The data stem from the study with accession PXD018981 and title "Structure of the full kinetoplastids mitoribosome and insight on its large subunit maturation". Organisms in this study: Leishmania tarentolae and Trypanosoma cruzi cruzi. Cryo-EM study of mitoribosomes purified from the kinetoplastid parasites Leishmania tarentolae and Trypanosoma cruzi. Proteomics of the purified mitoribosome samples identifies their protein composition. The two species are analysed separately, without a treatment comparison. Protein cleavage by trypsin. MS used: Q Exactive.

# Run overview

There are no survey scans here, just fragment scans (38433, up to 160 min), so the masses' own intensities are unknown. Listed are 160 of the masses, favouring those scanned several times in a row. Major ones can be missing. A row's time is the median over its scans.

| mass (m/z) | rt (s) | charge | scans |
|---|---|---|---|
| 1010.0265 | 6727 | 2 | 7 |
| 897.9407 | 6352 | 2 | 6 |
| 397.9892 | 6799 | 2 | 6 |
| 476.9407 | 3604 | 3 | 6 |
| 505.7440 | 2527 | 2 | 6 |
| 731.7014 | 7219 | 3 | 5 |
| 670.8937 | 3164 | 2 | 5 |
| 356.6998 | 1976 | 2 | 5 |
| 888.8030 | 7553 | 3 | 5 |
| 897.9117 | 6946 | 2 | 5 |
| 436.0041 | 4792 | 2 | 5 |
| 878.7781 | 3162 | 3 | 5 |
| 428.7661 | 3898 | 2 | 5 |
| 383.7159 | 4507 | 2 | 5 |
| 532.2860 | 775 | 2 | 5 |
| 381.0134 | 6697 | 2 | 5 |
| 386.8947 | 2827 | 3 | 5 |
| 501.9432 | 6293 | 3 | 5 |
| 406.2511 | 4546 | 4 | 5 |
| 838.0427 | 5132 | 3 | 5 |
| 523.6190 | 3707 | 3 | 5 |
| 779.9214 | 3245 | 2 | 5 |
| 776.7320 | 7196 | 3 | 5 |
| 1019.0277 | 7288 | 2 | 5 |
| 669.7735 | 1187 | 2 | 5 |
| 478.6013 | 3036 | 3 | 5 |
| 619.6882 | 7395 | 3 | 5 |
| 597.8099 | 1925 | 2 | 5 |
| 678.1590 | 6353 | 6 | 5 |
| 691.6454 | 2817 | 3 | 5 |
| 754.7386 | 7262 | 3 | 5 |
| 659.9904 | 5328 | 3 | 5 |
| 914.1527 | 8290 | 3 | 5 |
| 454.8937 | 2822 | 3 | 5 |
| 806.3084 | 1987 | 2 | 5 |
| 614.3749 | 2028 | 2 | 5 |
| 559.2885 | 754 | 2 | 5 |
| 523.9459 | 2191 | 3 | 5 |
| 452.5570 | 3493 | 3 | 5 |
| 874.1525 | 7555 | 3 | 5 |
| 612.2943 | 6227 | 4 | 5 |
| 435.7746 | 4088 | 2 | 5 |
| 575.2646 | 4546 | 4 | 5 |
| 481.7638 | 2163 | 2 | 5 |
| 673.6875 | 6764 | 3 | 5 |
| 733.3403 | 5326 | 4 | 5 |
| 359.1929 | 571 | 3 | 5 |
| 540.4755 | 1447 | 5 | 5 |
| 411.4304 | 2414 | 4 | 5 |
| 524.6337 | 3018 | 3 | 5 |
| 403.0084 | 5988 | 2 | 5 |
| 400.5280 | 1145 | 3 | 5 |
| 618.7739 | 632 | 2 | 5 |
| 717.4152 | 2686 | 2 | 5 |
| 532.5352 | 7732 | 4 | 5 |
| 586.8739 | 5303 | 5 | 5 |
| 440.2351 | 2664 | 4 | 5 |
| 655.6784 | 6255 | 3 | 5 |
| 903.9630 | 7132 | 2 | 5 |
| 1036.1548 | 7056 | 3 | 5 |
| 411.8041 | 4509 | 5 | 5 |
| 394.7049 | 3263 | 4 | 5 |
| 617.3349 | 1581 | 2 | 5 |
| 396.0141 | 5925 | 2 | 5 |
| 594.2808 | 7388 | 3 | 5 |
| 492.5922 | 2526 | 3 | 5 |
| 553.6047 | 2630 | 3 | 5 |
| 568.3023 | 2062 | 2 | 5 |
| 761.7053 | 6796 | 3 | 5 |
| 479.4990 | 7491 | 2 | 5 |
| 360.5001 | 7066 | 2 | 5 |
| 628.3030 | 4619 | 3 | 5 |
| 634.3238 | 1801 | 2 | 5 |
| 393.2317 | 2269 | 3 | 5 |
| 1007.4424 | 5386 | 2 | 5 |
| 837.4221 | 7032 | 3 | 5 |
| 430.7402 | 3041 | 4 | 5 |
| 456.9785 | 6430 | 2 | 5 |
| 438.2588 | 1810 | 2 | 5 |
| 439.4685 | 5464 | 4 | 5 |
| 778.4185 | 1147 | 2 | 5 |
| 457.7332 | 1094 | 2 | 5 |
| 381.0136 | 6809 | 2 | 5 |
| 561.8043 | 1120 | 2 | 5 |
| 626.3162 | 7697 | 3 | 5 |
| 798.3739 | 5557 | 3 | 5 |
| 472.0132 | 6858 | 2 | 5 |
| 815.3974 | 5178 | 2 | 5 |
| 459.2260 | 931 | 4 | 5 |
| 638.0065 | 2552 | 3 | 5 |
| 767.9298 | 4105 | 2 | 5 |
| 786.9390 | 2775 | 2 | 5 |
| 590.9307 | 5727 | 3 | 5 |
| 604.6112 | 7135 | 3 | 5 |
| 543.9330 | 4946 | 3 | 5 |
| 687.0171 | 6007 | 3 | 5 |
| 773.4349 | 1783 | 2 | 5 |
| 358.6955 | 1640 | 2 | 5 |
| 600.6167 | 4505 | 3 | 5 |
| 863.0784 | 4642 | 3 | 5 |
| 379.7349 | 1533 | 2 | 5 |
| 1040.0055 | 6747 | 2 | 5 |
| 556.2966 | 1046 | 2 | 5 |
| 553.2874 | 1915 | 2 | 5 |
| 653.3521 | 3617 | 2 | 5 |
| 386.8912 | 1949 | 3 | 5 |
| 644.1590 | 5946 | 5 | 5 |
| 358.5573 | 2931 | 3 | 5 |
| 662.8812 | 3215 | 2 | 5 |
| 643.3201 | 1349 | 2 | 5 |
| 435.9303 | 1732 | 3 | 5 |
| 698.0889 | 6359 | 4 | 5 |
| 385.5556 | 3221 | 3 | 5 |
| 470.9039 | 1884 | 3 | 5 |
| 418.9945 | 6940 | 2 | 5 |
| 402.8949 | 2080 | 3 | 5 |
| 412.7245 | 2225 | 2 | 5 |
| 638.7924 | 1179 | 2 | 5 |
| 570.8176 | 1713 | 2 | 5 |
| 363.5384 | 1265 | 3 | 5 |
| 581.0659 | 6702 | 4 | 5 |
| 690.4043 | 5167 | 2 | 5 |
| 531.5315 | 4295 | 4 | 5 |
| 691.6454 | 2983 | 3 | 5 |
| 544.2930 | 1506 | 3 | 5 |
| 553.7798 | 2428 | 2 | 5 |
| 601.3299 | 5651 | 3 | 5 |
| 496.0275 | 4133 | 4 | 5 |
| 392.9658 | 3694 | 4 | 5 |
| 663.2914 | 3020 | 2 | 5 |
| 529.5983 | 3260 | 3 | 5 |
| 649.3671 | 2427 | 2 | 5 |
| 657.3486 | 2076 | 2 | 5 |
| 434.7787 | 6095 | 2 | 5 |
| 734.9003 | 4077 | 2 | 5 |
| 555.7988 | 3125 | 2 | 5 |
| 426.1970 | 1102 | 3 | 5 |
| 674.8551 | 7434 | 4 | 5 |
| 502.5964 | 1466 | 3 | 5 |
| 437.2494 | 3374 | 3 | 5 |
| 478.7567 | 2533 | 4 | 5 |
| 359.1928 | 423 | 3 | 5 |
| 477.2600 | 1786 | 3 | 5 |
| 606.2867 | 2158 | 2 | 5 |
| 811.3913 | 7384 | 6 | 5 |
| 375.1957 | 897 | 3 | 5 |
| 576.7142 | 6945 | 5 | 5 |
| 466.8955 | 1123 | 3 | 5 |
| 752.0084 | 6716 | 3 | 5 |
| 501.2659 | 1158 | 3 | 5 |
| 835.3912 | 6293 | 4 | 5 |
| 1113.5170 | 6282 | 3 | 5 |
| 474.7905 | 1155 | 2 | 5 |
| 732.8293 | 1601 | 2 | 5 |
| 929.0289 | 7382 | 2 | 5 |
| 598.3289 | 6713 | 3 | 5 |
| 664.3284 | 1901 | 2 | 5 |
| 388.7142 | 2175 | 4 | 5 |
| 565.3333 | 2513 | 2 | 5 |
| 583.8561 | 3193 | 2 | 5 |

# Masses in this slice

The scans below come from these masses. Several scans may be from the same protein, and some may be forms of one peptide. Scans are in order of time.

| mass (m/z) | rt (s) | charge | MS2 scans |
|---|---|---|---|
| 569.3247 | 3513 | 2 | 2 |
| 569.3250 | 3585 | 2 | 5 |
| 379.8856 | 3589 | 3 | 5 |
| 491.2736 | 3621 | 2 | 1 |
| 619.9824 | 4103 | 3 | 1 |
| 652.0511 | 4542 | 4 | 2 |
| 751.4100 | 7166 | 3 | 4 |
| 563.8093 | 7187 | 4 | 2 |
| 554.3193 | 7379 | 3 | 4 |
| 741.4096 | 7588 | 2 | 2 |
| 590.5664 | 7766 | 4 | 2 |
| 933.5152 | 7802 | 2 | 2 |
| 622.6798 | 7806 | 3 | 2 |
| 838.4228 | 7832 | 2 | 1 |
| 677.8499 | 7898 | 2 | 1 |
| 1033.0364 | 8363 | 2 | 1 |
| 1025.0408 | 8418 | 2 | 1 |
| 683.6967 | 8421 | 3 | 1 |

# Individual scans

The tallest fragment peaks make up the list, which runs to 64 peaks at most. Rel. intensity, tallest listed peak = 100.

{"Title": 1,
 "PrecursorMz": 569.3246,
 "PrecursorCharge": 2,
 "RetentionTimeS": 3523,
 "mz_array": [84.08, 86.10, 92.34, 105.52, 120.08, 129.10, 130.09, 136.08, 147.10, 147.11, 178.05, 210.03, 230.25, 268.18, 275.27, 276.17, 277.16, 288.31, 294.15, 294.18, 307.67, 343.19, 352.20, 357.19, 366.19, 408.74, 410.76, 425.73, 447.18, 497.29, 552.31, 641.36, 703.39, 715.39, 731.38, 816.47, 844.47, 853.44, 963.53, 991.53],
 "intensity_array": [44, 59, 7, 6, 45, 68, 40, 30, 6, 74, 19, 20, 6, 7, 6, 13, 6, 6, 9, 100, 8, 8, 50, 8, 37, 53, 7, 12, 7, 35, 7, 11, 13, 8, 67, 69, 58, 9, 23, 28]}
First choice: RKPDAYIFK [firm]
Assigned peaks: {"84.08": "imm K-17", "86.10": "imm L/I", "120.08": "imm F", "129.10": "y1-18", "130.09": "y1-17", "136.08": "imm Y", "147.11": "y1", "268.18": "b2-17", "276.17": "y2-18", "277.16": "y2-17", "294.18": "y2", "357.19": "b6-18^2", "366.19": "b6^2", "497.29": "b4", "641.36": "y5", "703.39": "a6", "731.38": "b6", "816.47": "a7", "844.47": "b7", "853.44": "y7", "963.53": "y8-18", "991.53": "b8"}

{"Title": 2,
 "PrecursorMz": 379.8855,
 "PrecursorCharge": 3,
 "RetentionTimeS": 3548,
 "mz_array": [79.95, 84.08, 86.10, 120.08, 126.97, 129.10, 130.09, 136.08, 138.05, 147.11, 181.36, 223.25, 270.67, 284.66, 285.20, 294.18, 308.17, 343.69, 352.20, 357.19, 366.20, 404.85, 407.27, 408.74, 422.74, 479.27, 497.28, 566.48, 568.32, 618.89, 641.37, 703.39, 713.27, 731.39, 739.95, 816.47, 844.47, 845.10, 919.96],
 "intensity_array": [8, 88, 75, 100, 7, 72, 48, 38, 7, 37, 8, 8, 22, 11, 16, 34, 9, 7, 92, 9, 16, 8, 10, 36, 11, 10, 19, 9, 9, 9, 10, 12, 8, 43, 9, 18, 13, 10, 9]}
The same neutral mass as scan 1, at another charge and at about the same time. Recurring here: that scan's b4, b6, b6^2, b7, y1, y2 and y5.
First choice: RKPDAYIFK [firm]
Assigned peaks: {"84.08": "imm K-17", "86.10": "imm L/I", "120.08": "imm F", "129.10": "y1-18", "130.09": "y1-17", "136.08": "imm Y", "147.11": "y1", "284.66": "b5^2", "285.20": "b2", "294.18": "y2", "357.19": "b6-18^2", "366.20": "b6^2", "407.27": "y3", "422.74": "b7^2", "479.27": "b4-18", "497.28": "b4", "568.32": "b5", "641.37": "y5", "703.39": "a6", "731.39": "b6", "844.47": "b7"}

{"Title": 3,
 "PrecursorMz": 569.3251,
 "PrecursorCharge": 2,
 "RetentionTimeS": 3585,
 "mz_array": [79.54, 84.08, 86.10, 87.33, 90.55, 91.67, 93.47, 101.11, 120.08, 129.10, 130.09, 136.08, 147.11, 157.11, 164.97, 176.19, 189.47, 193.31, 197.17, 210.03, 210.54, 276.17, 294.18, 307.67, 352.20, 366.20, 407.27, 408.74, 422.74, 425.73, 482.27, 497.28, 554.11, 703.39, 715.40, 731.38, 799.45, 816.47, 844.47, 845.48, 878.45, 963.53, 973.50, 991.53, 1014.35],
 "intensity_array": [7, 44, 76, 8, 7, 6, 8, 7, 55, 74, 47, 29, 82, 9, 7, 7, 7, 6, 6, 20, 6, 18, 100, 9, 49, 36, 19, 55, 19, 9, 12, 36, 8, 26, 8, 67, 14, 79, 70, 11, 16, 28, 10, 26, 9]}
The same neutral mass as scan 2, at another charge. The peaks in common include scan 2's b4, b6, b6^2, b7, b7^2, y1, y2 and y3.
First choice: RKPDAYIFK [firm]
Assigned peaks: {"84.08": "imm K-17", "86.10": "imm L/I", "101.11": "imm K", "120.08": "imm F", "129.10": "y1-18", "130.09": "y1-17", "136.08": "imm Y", "147.11": "y1", "276.17": "y2-18", "294.18": "y2", "366.20": "b6^2", "407.27": "y3", "422.74": "b7^2", "482.27": "y8-18^2", "497.28": "b4", "703.39": "a6", "731.38": "b6", "816.47": "a7", "844.47": "b7", "963.53": "y8-18", "991.53": "b8"}

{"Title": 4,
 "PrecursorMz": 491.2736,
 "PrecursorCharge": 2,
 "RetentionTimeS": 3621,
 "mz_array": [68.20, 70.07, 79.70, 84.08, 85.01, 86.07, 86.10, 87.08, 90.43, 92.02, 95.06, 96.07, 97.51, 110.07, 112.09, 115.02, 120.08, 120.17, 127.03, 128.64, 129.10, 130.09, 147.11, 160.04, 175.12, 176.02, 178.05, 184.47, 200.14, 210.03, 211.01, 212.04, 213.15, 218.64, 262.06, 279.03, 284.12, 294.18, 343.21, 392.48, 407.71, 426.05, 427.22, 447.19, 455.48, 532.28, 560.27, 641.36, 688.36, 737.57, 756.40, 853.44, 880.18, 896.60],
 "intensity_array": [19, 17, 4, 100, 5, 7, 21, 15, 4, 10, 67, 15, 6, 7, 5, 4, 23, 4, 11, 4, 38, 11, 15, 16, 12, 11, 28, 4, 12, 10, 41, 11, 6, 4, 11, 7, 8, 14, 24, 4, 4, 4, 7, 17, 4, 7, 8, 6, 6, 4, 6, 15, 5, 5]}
Relative to scan 1, the neutral mass is about 156.10 Da lighter. Shared peaks include scan 1's y1, y2, y5 and y7. Moved by the same mass: scan 1's b7 to 688.36 (b6 here).
First choice: KPDAYIFK [firm]
Assigned peaks: {"70.07": "imm P", "84.08": "imm K-17", "86.10": "imm L/I", "120.08": "imm F", "129.10": "y1-18", "130.09": "y1-17", "147.11": "y1", "294.18": "y2", "427.22": "y7^2", "641.36": "y5", "688.36": "b6", "756.40": "y6", "853.44": "y7"}

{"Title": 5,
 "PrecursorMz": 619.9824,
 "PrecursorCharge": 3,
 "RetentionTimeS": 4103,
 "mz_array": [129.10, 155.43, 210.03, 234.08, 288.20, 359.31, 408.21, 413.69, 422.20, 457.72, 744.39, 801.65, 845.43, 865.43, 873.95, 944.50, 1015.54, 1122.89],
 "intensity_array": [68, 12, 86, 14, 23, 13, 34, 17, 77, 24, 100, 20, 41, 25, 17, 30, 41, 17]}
First choice: KYIEDGHAVTPTEELR [good]
Assigned peaks: {"288.20": "y2", "413.69": "b7-17^2", "422.20": "b7^2", "457.72": "b8^2", "744.39": "y6", "845.43": "y7", "865.43": "y15^2", "944.50": "y8", "1015.54": "y9"}

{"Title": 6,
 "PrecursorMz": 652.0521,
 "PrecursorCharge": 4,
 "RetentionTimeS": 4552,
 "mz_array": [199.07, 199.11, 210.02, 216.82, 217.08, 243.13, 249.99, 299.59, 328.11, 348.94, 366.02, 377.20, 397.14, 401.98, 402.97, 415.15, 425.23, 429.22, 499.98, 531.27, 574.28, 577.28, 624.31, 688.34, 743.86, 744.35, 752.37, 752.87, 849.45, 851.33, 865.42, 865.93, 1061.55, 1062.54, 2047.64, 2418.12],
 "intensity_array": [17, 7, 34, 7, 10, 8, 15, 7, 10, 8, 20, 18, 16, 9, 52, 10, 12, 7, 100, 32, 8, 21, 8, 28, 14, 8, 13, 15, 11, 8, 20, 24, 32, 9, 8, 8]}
First choice: TDEPTSLRC[Carbamidomethyl]SSTEYEQKSSMLR [tentative]
Assigned peaks: {"199.07": "b2-18", "217.08": "b2", "328.11": "b3-18", "425.23": "y7^2", "744.35": "b7", "849.45": "y7"}

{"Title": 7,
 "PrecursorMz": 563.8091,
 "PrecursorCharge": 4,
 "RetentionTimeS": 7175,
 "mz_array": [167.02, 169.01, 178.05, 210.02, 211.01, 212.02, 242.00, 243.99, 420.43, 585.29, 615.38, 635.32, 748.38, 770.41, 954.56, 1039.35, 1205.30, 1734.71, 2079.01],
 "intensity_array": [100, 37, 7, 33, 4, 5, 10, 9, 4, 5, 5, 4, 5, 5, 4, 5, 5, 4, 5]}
First choice: TEREVRWPDVINAAVQIQK [tentative]
Assigned peaks: {"585.29": "b9^2", "615.38": "y5", "748.38": "b12^2"}

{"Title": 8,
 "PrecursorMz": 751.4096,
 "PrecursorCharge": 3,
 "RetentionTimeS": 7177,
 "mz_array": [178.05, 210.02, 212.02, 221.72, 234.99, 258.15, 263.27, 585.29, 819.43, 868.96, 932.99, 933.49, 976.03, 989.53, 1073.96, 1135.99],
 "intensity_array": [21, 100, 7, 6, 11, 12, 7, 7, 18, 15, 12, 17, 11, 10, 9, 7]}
First choice: TEREVRWPDVINAAVQIQK [good]
Assigned peaks: {"258.15": "y2-17", "585.29": "b9^2", "819.43": "b14^2", "868.96": "b15^2", "932.99": "b16^2", "933.49": "b16^2+i", "989.53": "b17^2"}

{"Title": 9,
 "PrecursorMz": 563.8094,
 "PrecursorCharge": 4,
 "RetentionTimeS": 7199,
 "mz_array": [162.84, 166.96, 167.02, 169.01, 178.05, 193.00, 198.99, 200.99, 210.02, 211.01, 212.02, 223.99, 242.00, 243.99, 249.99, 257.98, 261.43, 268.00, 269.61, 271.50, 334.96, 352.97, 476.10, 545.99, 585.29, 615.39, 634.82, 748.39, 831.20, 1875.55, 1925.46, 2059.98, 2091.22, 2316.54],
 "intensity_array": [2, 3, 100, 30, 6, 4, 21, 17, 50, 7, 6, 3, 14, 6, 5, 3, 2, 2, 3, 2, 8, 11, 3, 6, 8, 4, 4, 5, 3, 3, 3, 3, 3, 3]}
First choice: TEREVRWPDVINAAVQIQK [tentative]
Assigned peaks: {"585.29": "b9^2", "615.39": "y5", "634.82": "b10^2", "748.39": "b12^2"}

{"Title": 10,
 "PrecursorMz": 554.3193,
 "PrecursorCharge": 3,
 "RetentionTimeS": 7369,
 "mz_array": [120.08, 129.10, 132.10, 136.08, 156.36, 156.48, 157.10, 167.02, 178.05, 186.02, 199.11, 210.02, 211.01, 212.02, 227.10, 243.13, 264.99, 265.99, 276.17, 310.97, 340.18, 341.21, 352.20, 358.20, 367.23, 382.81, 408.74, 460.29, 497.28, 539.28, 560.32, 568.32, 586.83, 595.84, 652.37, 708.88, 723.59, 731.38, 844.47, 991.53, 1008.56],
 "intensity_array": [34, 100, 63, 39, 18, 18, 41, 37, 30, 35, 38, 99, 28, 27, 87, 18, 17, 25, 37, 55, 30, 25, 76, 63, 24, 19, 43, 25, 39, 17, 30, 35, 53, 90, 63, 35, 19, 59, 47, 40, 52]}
Relative to scan 3, the neutral mass is about 523.30 Da heavier. Recurring here: that scan's b4, b6, b7 and b8.
First choice: RKPDAYIFKAIPEI [firm]
Assigned peaks: {"120.08": "imm F", "132.10": "y1", "136.08": "imm Y", "199.11": "int(PE-28)", "227.10": "int(PE)", "243.13": "y2-18", "276.17": "int(FK)", "340.18": "y3-18", "358.20": "y3", "460.29": "int(IFKA)", "497.28": "b4", "560.32": "b9^2", "568.32": "b5", "586.83": "b10-18^2", "595.84": "b10^2", "652.37": "b11^2", "731.38": "b6", "844.47": "b7", "991.53": "b8"}

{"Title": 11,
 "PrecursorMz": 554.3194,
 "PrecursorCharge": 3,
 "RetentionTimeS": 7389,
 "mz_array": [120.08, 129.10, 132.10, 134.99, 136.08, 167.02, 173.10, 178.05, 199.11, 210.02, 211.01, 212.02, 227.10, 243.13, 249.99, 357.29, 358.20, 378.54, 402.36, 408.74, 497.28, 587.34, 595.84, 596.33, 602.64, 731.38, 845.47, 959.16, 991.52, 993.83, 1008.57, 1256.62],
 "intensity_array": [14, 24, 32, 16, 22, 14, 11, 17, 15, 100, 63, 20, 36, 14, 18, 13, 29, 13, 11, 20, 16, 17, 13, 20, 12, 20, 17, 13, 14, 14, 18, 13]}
The same precursor as scan 10 and at about the same time. Recurring here: that scan's b4, b6, b10^2, y1 and y3.
First choice: RKPDAYIFKAIPEI [good]
Assigned peaks: {"120.08": "imm F", "132.10": "y1", "136.08": "imm Y", "243.13": "y2-18", "358.20": "y3", "497.28": "b4", "595.84": "b10^2", "731.38": "b6"}

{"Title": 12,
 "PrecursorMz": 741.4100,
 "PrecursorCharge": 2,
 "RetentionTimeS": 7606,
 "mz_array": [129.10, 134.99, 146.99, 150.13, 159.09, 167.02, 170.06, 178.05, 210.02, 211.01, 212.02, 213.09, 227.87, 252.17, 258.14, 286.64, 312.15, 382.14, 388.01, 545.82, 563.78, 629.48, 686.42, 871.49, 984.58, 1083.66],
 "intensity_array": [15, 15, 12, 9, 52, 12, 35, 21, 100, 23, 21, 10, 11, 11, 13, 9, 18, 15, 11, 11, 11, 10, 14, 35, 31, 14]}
First choice: WPDVINAAVQIQK [good]
Assigned peaks: {"129.10": "y1-18", "159.09": "imm W", "258.14": "y2-17", "312.15": "int(PDV)", "686.42": "y6", "871.49": "y8", "984.58": "y9", "1083.66": "y10"}

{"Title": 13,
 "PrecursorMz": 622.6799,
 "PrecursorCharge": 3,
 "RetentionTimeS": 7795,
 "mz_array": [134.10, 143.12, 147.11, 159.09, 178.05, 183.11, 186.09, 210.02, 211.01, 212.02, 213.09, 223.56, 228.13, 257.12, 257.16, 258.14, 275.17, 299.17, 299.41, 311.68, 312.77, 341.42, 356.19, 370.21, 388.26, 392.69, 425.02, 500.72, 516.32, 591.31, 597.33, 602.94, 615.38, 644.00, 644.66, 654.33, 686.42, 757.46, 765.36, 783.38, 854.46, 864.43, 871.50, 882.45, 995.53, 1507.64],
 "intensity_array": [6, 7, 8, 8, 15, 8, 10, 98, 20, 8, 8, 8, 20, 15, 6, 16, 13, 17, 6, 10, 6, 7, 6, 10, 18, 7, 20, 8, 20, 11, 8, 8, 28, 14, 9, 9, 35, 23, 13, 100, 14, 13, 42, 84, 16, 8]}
First choice: EVRWPDVINAAVQIQK [firm]
Assigned peaks: {"147.11": "y1", "159.09": "imm W", "186.09": "int(NA)", "213.09": "int(PD)", "228.13": "int(IN)", "257.12": "int(NAA)", "257.16": "y2-18", "258.14": "y2-17", "275.17": "y2", "299.17": "int(INA)", "356.19": "int(NAAV)", "370.21": "int(QIQ)", "388.26": "y3", "516.32": "y4", "615.38": "y5", "686.42": "y6", "757.46": "y7", "765.36": "b6-18", "783.38": "b6", "864.43": "b7-18", "871.50": "y8", "882.45": "b7", "995.53": "b8"}

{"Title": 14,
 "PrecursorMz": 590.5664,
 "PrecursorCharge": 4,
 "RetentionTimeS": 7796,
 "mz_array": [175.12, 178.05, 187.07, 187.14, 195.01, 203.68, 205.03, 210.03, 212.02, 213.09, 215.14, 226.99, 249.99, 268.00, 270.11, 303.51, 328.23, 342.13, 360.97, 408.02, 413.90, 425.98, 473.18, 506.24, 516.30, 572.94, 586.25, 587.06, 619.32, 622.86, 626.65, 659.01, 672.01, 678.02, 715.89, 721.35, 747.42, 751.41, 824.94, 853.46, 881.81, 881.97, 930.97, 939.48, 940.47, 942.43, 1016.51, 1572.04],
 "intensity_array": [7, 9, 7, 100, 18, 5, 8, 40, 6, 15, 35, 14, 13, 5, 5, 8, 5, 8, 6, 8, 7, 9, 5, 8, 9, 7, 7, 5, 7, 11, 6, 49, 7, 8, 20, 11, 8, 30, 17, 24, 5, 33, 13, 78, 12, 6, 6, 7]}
First choice: TILGPN[Deamidated]GGFAGEERLVKLEMAR [firm]
Assigned peaks: {"175.12": "y1", "187.07": "int(GE)", "187.14": "a2", "213.09": "int(PN[Deamidated])", "215.14": "b2", "270.11": "int(GPN[Deamidated])", "328.23": "b3", "506.24": "y4", "619.32": "y5", "622.86": "y10^2", "626.65": "y17^3", "659.01": "y18^3", "678.02": "y19^3", "715.89": "y12^2", "747.42": "y6", "751.41": "y13^2", "824.94": "y14^2", "853.46": "y15^2", "881.97": "y16^2", "930.97": "y17-17^2", "939.48": "y17^2", "1016.51": "y19^2"}

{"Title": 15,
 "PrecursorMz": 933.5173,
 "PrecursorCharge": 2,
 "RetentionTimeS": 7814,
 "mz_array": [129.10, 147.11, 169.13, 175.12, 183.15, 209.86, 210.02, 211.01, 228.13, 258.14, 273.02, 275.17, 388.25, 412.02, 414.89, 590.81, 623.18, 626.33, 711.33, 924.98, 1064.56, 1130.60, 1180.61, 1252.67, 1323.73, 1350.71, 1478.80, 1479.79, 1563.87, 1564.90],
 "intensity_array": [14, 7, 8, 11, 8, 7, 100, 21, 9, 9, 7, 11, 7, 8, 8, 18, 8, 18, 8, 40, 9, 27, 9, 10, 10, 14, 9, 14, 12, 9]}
The same neutral mass as scan 13, at another charge and at about the same time. Recurring here: scan 13's y1, y2 and y3.
First choice: EVRWPDVINAAVQIQK [good]
Assigned peaks: {"129.10": "y1-18", "147.11": "y1", "258.14": "y2-17", "275.17": "y2", "388.25": "y3", "590.81": "b10^2", "626.33": "b11^2", "1180.61": "b10", "1350.71": "b12", "1478.80": "b13"}

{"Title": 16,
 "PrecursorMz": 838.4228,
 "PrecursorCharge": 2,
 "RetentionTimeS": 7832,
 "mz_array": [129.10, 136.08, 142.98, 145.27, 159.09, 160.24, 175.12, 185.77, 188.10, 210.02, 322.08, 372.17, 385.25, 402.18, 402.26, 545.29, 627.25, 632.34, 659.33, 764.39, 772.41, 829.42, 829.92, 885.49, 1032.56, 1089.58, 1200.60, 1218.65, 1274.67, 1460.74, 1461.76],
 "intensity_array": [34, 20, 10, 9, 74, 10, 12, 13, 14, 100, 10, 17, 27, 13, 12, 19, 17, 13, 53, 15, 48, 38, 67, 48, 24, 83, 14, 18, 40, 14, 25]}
First choice: QSWGQGFLINC[Carbamidomethyl]PLR [firm]
Assigned peaks: {"159.09": "imm W", "175.12": "y1", "188.10": "a2", "372.17": "int(WGQ)", "385.25": "y3", "402.18": "b3", "545.29": "y4", "627.25": "b6-17", "659.33": "y5", "772.41": "y6", "829.42": "prec-18^2", "829.92": "prec-18^2+i", "885.49": "y7", "1032.56": "y8", "1089.58": "y9", "1274.67": "y11", "1460.74": "y12"}

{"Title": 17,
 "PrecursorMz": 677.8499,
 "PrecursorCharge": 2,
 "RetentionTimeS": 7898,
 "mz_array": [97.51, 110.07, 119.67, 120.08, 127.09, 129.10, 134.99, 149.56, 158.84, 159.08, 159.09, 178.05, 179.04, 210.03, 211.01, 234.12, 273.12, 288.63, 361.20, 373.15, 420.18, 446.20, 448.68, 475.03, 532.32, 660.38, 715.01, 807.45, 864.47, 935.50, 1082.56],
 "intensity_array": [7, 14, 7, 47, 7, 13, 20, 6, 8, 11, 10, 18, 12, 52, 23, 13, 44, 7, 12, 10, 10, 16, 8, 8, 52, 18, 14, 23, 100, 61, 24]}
First choice: TGNFAGFQPLRF [firm]
Assigned peaks: {"120.08": "imm F", "159.08": "b2", "273.12": "b3", "420.18": "b4", "532.32": "y4", "660.38": "y5", "807.45": "y6", "864.47": "y7", "935.50": "y8", "1082.56": "y9"}

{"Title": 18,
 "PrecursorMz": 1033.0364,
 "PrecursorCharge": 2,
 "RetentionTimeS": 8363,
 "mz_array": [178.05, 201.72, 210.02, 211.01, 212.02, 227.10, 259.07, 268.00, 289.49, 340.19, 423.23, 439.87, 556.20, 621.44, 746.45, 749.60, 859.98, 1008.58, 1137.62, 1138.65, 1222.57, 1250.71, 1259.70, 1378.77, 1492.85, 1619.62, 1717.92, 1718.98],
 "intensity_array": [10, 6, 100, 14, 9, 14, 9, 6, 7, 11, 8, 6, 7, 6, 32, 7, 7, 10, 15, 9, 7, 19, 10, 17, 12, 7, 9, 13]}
First choice: EM[Oxidation]APELQLEYVPLLFTR [good]
Assigned peaks: {"259.07": "b2-18", "340.19": "int(PEL)", "423.23": "y3", "556.20": "b5-18", "746.45": "y6", "1008.58": "y8", "1137.62": "y9", "1250.71": "y10", "1378.77": "y11", "1717.92": "y14"}

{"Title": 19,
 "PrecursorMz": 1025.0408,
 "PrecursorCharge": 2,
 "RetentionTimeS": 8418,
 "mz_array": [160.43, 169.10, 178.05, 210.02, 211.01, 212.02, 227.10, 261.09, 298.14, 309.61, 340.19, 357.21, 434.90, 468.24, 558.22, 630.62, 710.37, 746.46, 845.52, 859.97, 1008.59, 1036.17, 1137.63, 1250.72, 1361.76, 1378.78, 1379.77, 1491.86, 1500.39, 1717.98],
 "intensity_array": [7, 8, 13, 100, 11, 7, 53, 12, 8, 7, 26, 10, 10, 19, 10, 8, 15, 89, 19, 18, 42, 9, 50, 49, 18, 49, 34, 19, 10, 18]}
Compared with scan 18, the neutral mass is about 15.99 Da lighter. The peaks in common include scan 18's y6, y8, y9, y10 and y11.
First choice: EMAPELQLEYVPLLFTR [firm]
Assigned peaks: {"169.10": "int(AP)", "227.10": "int(PE)", "261.09": "b2", "340.19": "int(PEL)", "468.24": "int(PELQ)", "558.22": "b5", "710.37": "int(PELQLE)", "746.46": "y6", "845.52": "y7", "1008.59": "y8", "1137.63": "y9", "1250.72": "y10", "1361.76": "y11-17", "1378.78": "y11", "1491.86": "y12", "1717.98": "y14"}

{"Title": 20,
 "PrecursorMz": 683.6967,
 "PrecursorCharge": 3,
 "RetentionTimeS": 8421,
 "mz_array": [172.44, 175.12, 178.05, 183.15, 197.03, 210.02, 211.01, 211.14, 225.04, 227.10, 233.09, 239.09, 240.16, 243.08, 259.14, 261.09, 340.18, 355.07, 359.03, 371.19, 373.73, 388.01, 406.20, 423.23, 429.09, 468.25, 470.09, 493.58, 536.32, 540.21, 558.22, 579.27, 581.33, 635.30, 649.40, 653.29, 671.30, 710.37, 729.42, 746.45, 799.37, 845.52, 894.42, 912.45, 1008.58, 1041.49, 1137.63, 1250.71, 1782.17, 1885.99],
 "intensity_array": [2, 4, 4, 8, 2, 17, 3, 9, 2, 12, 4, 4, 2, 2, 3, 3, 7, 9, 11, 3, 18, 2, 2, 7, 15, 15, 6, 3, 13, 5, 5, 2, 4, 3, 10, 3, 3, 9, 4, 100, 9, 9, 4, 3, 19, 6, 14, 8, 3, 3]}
The same neutral mass as scan 19, at another charge and at about the same time. Shared peaks include that scan's b2, b5, y6, y7, y8, y9 and y10.
First choice: EMAPELQLEYVPLLFTR [firm]
Assigned peaks: {"175.12": "y1", "183.15": "int(PL-28)", "211.14": "int(PL)", "227.10": "int(PE)", "233.09": "a2", "243.08": "b2-18", "259.14": "y2-17", "261.09": "b2", "340.18": "int(PEL)", "371.19": "int(ELQ)", "373.73": "y6^2", "423.23": "y3", "468.25": "int(PELQ)", "536.32": "y4", "540.21": "b5-18", "558.22": "b5", "581.33": "int(PELQL)", "649.40": "y5", "653.29": "b6-18", "671.30": "b6", "710.37": "int(PELQLE)", "729.42": "y6-17", "746.45": "y6", "799.37": "b7", "845.52": "y7", "912.45": "b8", "1008.58": "y8", "1041.49": "b9", "1137.63": "y9", "1250.71": "y10"}

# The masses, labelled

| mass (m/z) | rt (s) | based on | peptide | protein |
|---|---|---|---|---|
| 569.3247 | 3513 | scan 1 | RKPDAYIFK | Chromosome passenger complex (CPC) protein INCENP N terminal (A0A7J6YFJ7) |
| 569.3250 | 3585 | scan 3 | RKPDAYIFK | Chromosome passenger complex (CPC) protein INCENP N terminal (A0A7J6YFJ7) |
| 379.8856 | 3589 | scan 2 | RKPDAYIFK | Chromosome passenger complex (CPC) protein INCENP N terminal (A0A7J6YFJ7) |
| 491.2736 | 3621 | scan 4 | KPDAYIFK | Chromosome passenger complex (CPC) protein INCENP N terminal (A0A7J6YFJ7) |
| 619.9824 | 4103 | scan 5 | KYIEDGHAVTPTEELR | Uncharacterized protein (A0A2V2XA80) |
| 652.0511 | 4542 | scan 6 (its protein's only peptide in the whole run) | TDEPTSLRC[Carbamidomethyl]SSTEYEQKSSMLR (uncertain) | Flagellum transition zone component, putative (A0A640KWX3), if the peptide is right (rests on one peptide) |
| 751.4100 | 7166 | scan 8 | TEREVRWPDVINAAVQIQK | Chromosome passenger complex (CPC) protein INCENP N terminal (A0A7J6YFJ7) |
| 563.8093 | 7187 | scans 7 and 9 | TEREVRWPDVINAAVQIQK (uncertain) | Chromosome passenger complex (CPC) protein INCENP N terminal (A0A7J6YFJ7), if the peptide is right |
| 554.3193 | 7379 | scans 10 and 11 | RKPDAYIFKAIPEI | Chromosome passenger complex (CPC) protein INCENP N terminal (A0A7J6YFJ7) |
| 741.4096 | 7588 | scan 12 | WPDVINAAVQIQK | Chromosome passenger complex (CPC) protein INCENP N terminal (A0A7J6YFJ7) |
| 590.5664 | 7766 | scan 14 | TILGPN[Deamidated]GGFAGEERLVKLEMAR | Uncharacterized protein (A0A2V2XA80) |
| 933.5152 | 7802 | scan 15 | EVRWPDVINAAVQIQK | Chromosome passenger complex (CPC) protein INCENP N terminal (A0A7J6YFJ7) |
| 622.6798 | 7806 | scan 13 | EVRWPDVINAAVQIQK | Chromosome passenger complex (CPC) protein INCENP N terminal (A0A7J6YFJ7) |
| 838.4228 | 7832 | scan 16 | QSWGQGFLINC[Carbamidomethyl]PLR | Uncharacterized protein (A0A2V2XA80) |
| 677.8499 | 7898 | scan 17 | TGNFAGFQPLRF | Chromosome passenger complex (CPC) protein INCENP N terminal (A0A7J6YFJ7) |
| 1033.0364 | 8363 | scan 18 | EM[Oxidation]APELQLEYVPLLFTR | Uncharacterized protein (A0A2V2XA80) |
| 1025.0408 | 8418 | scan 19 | EMAPELQLEYVPLLFTR | Uncharacterized protein (A0A2V2XA80) |
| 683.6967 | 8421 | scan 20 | EMAPELQLEYVPLLFTR | Uncharacterized protein (A0A2V2XA80) |

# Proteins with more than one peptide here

- Scans 1, 2, 3, 4, 8, 10, 11, 12, 13, 15 and 17: 7 peptides of Chromosome passenger complex (CPC) protein INCENP N terminal (ECC02_001288, A0A7J6YFJ7, Trypanosoma cruzi). These scans cover residues 555-566 and 571-603 of its 603 residues. Scans 7 and 9 may belong here too.
- Scans 5, 14, 16, 18, 19 and 20: 4 peptides of Uncharacterized protein (C3747_28g57, A0A2V2XA80, Trypanosoma cruzi). These scans cover residues 10-64 and 114-127 of its 205 residues.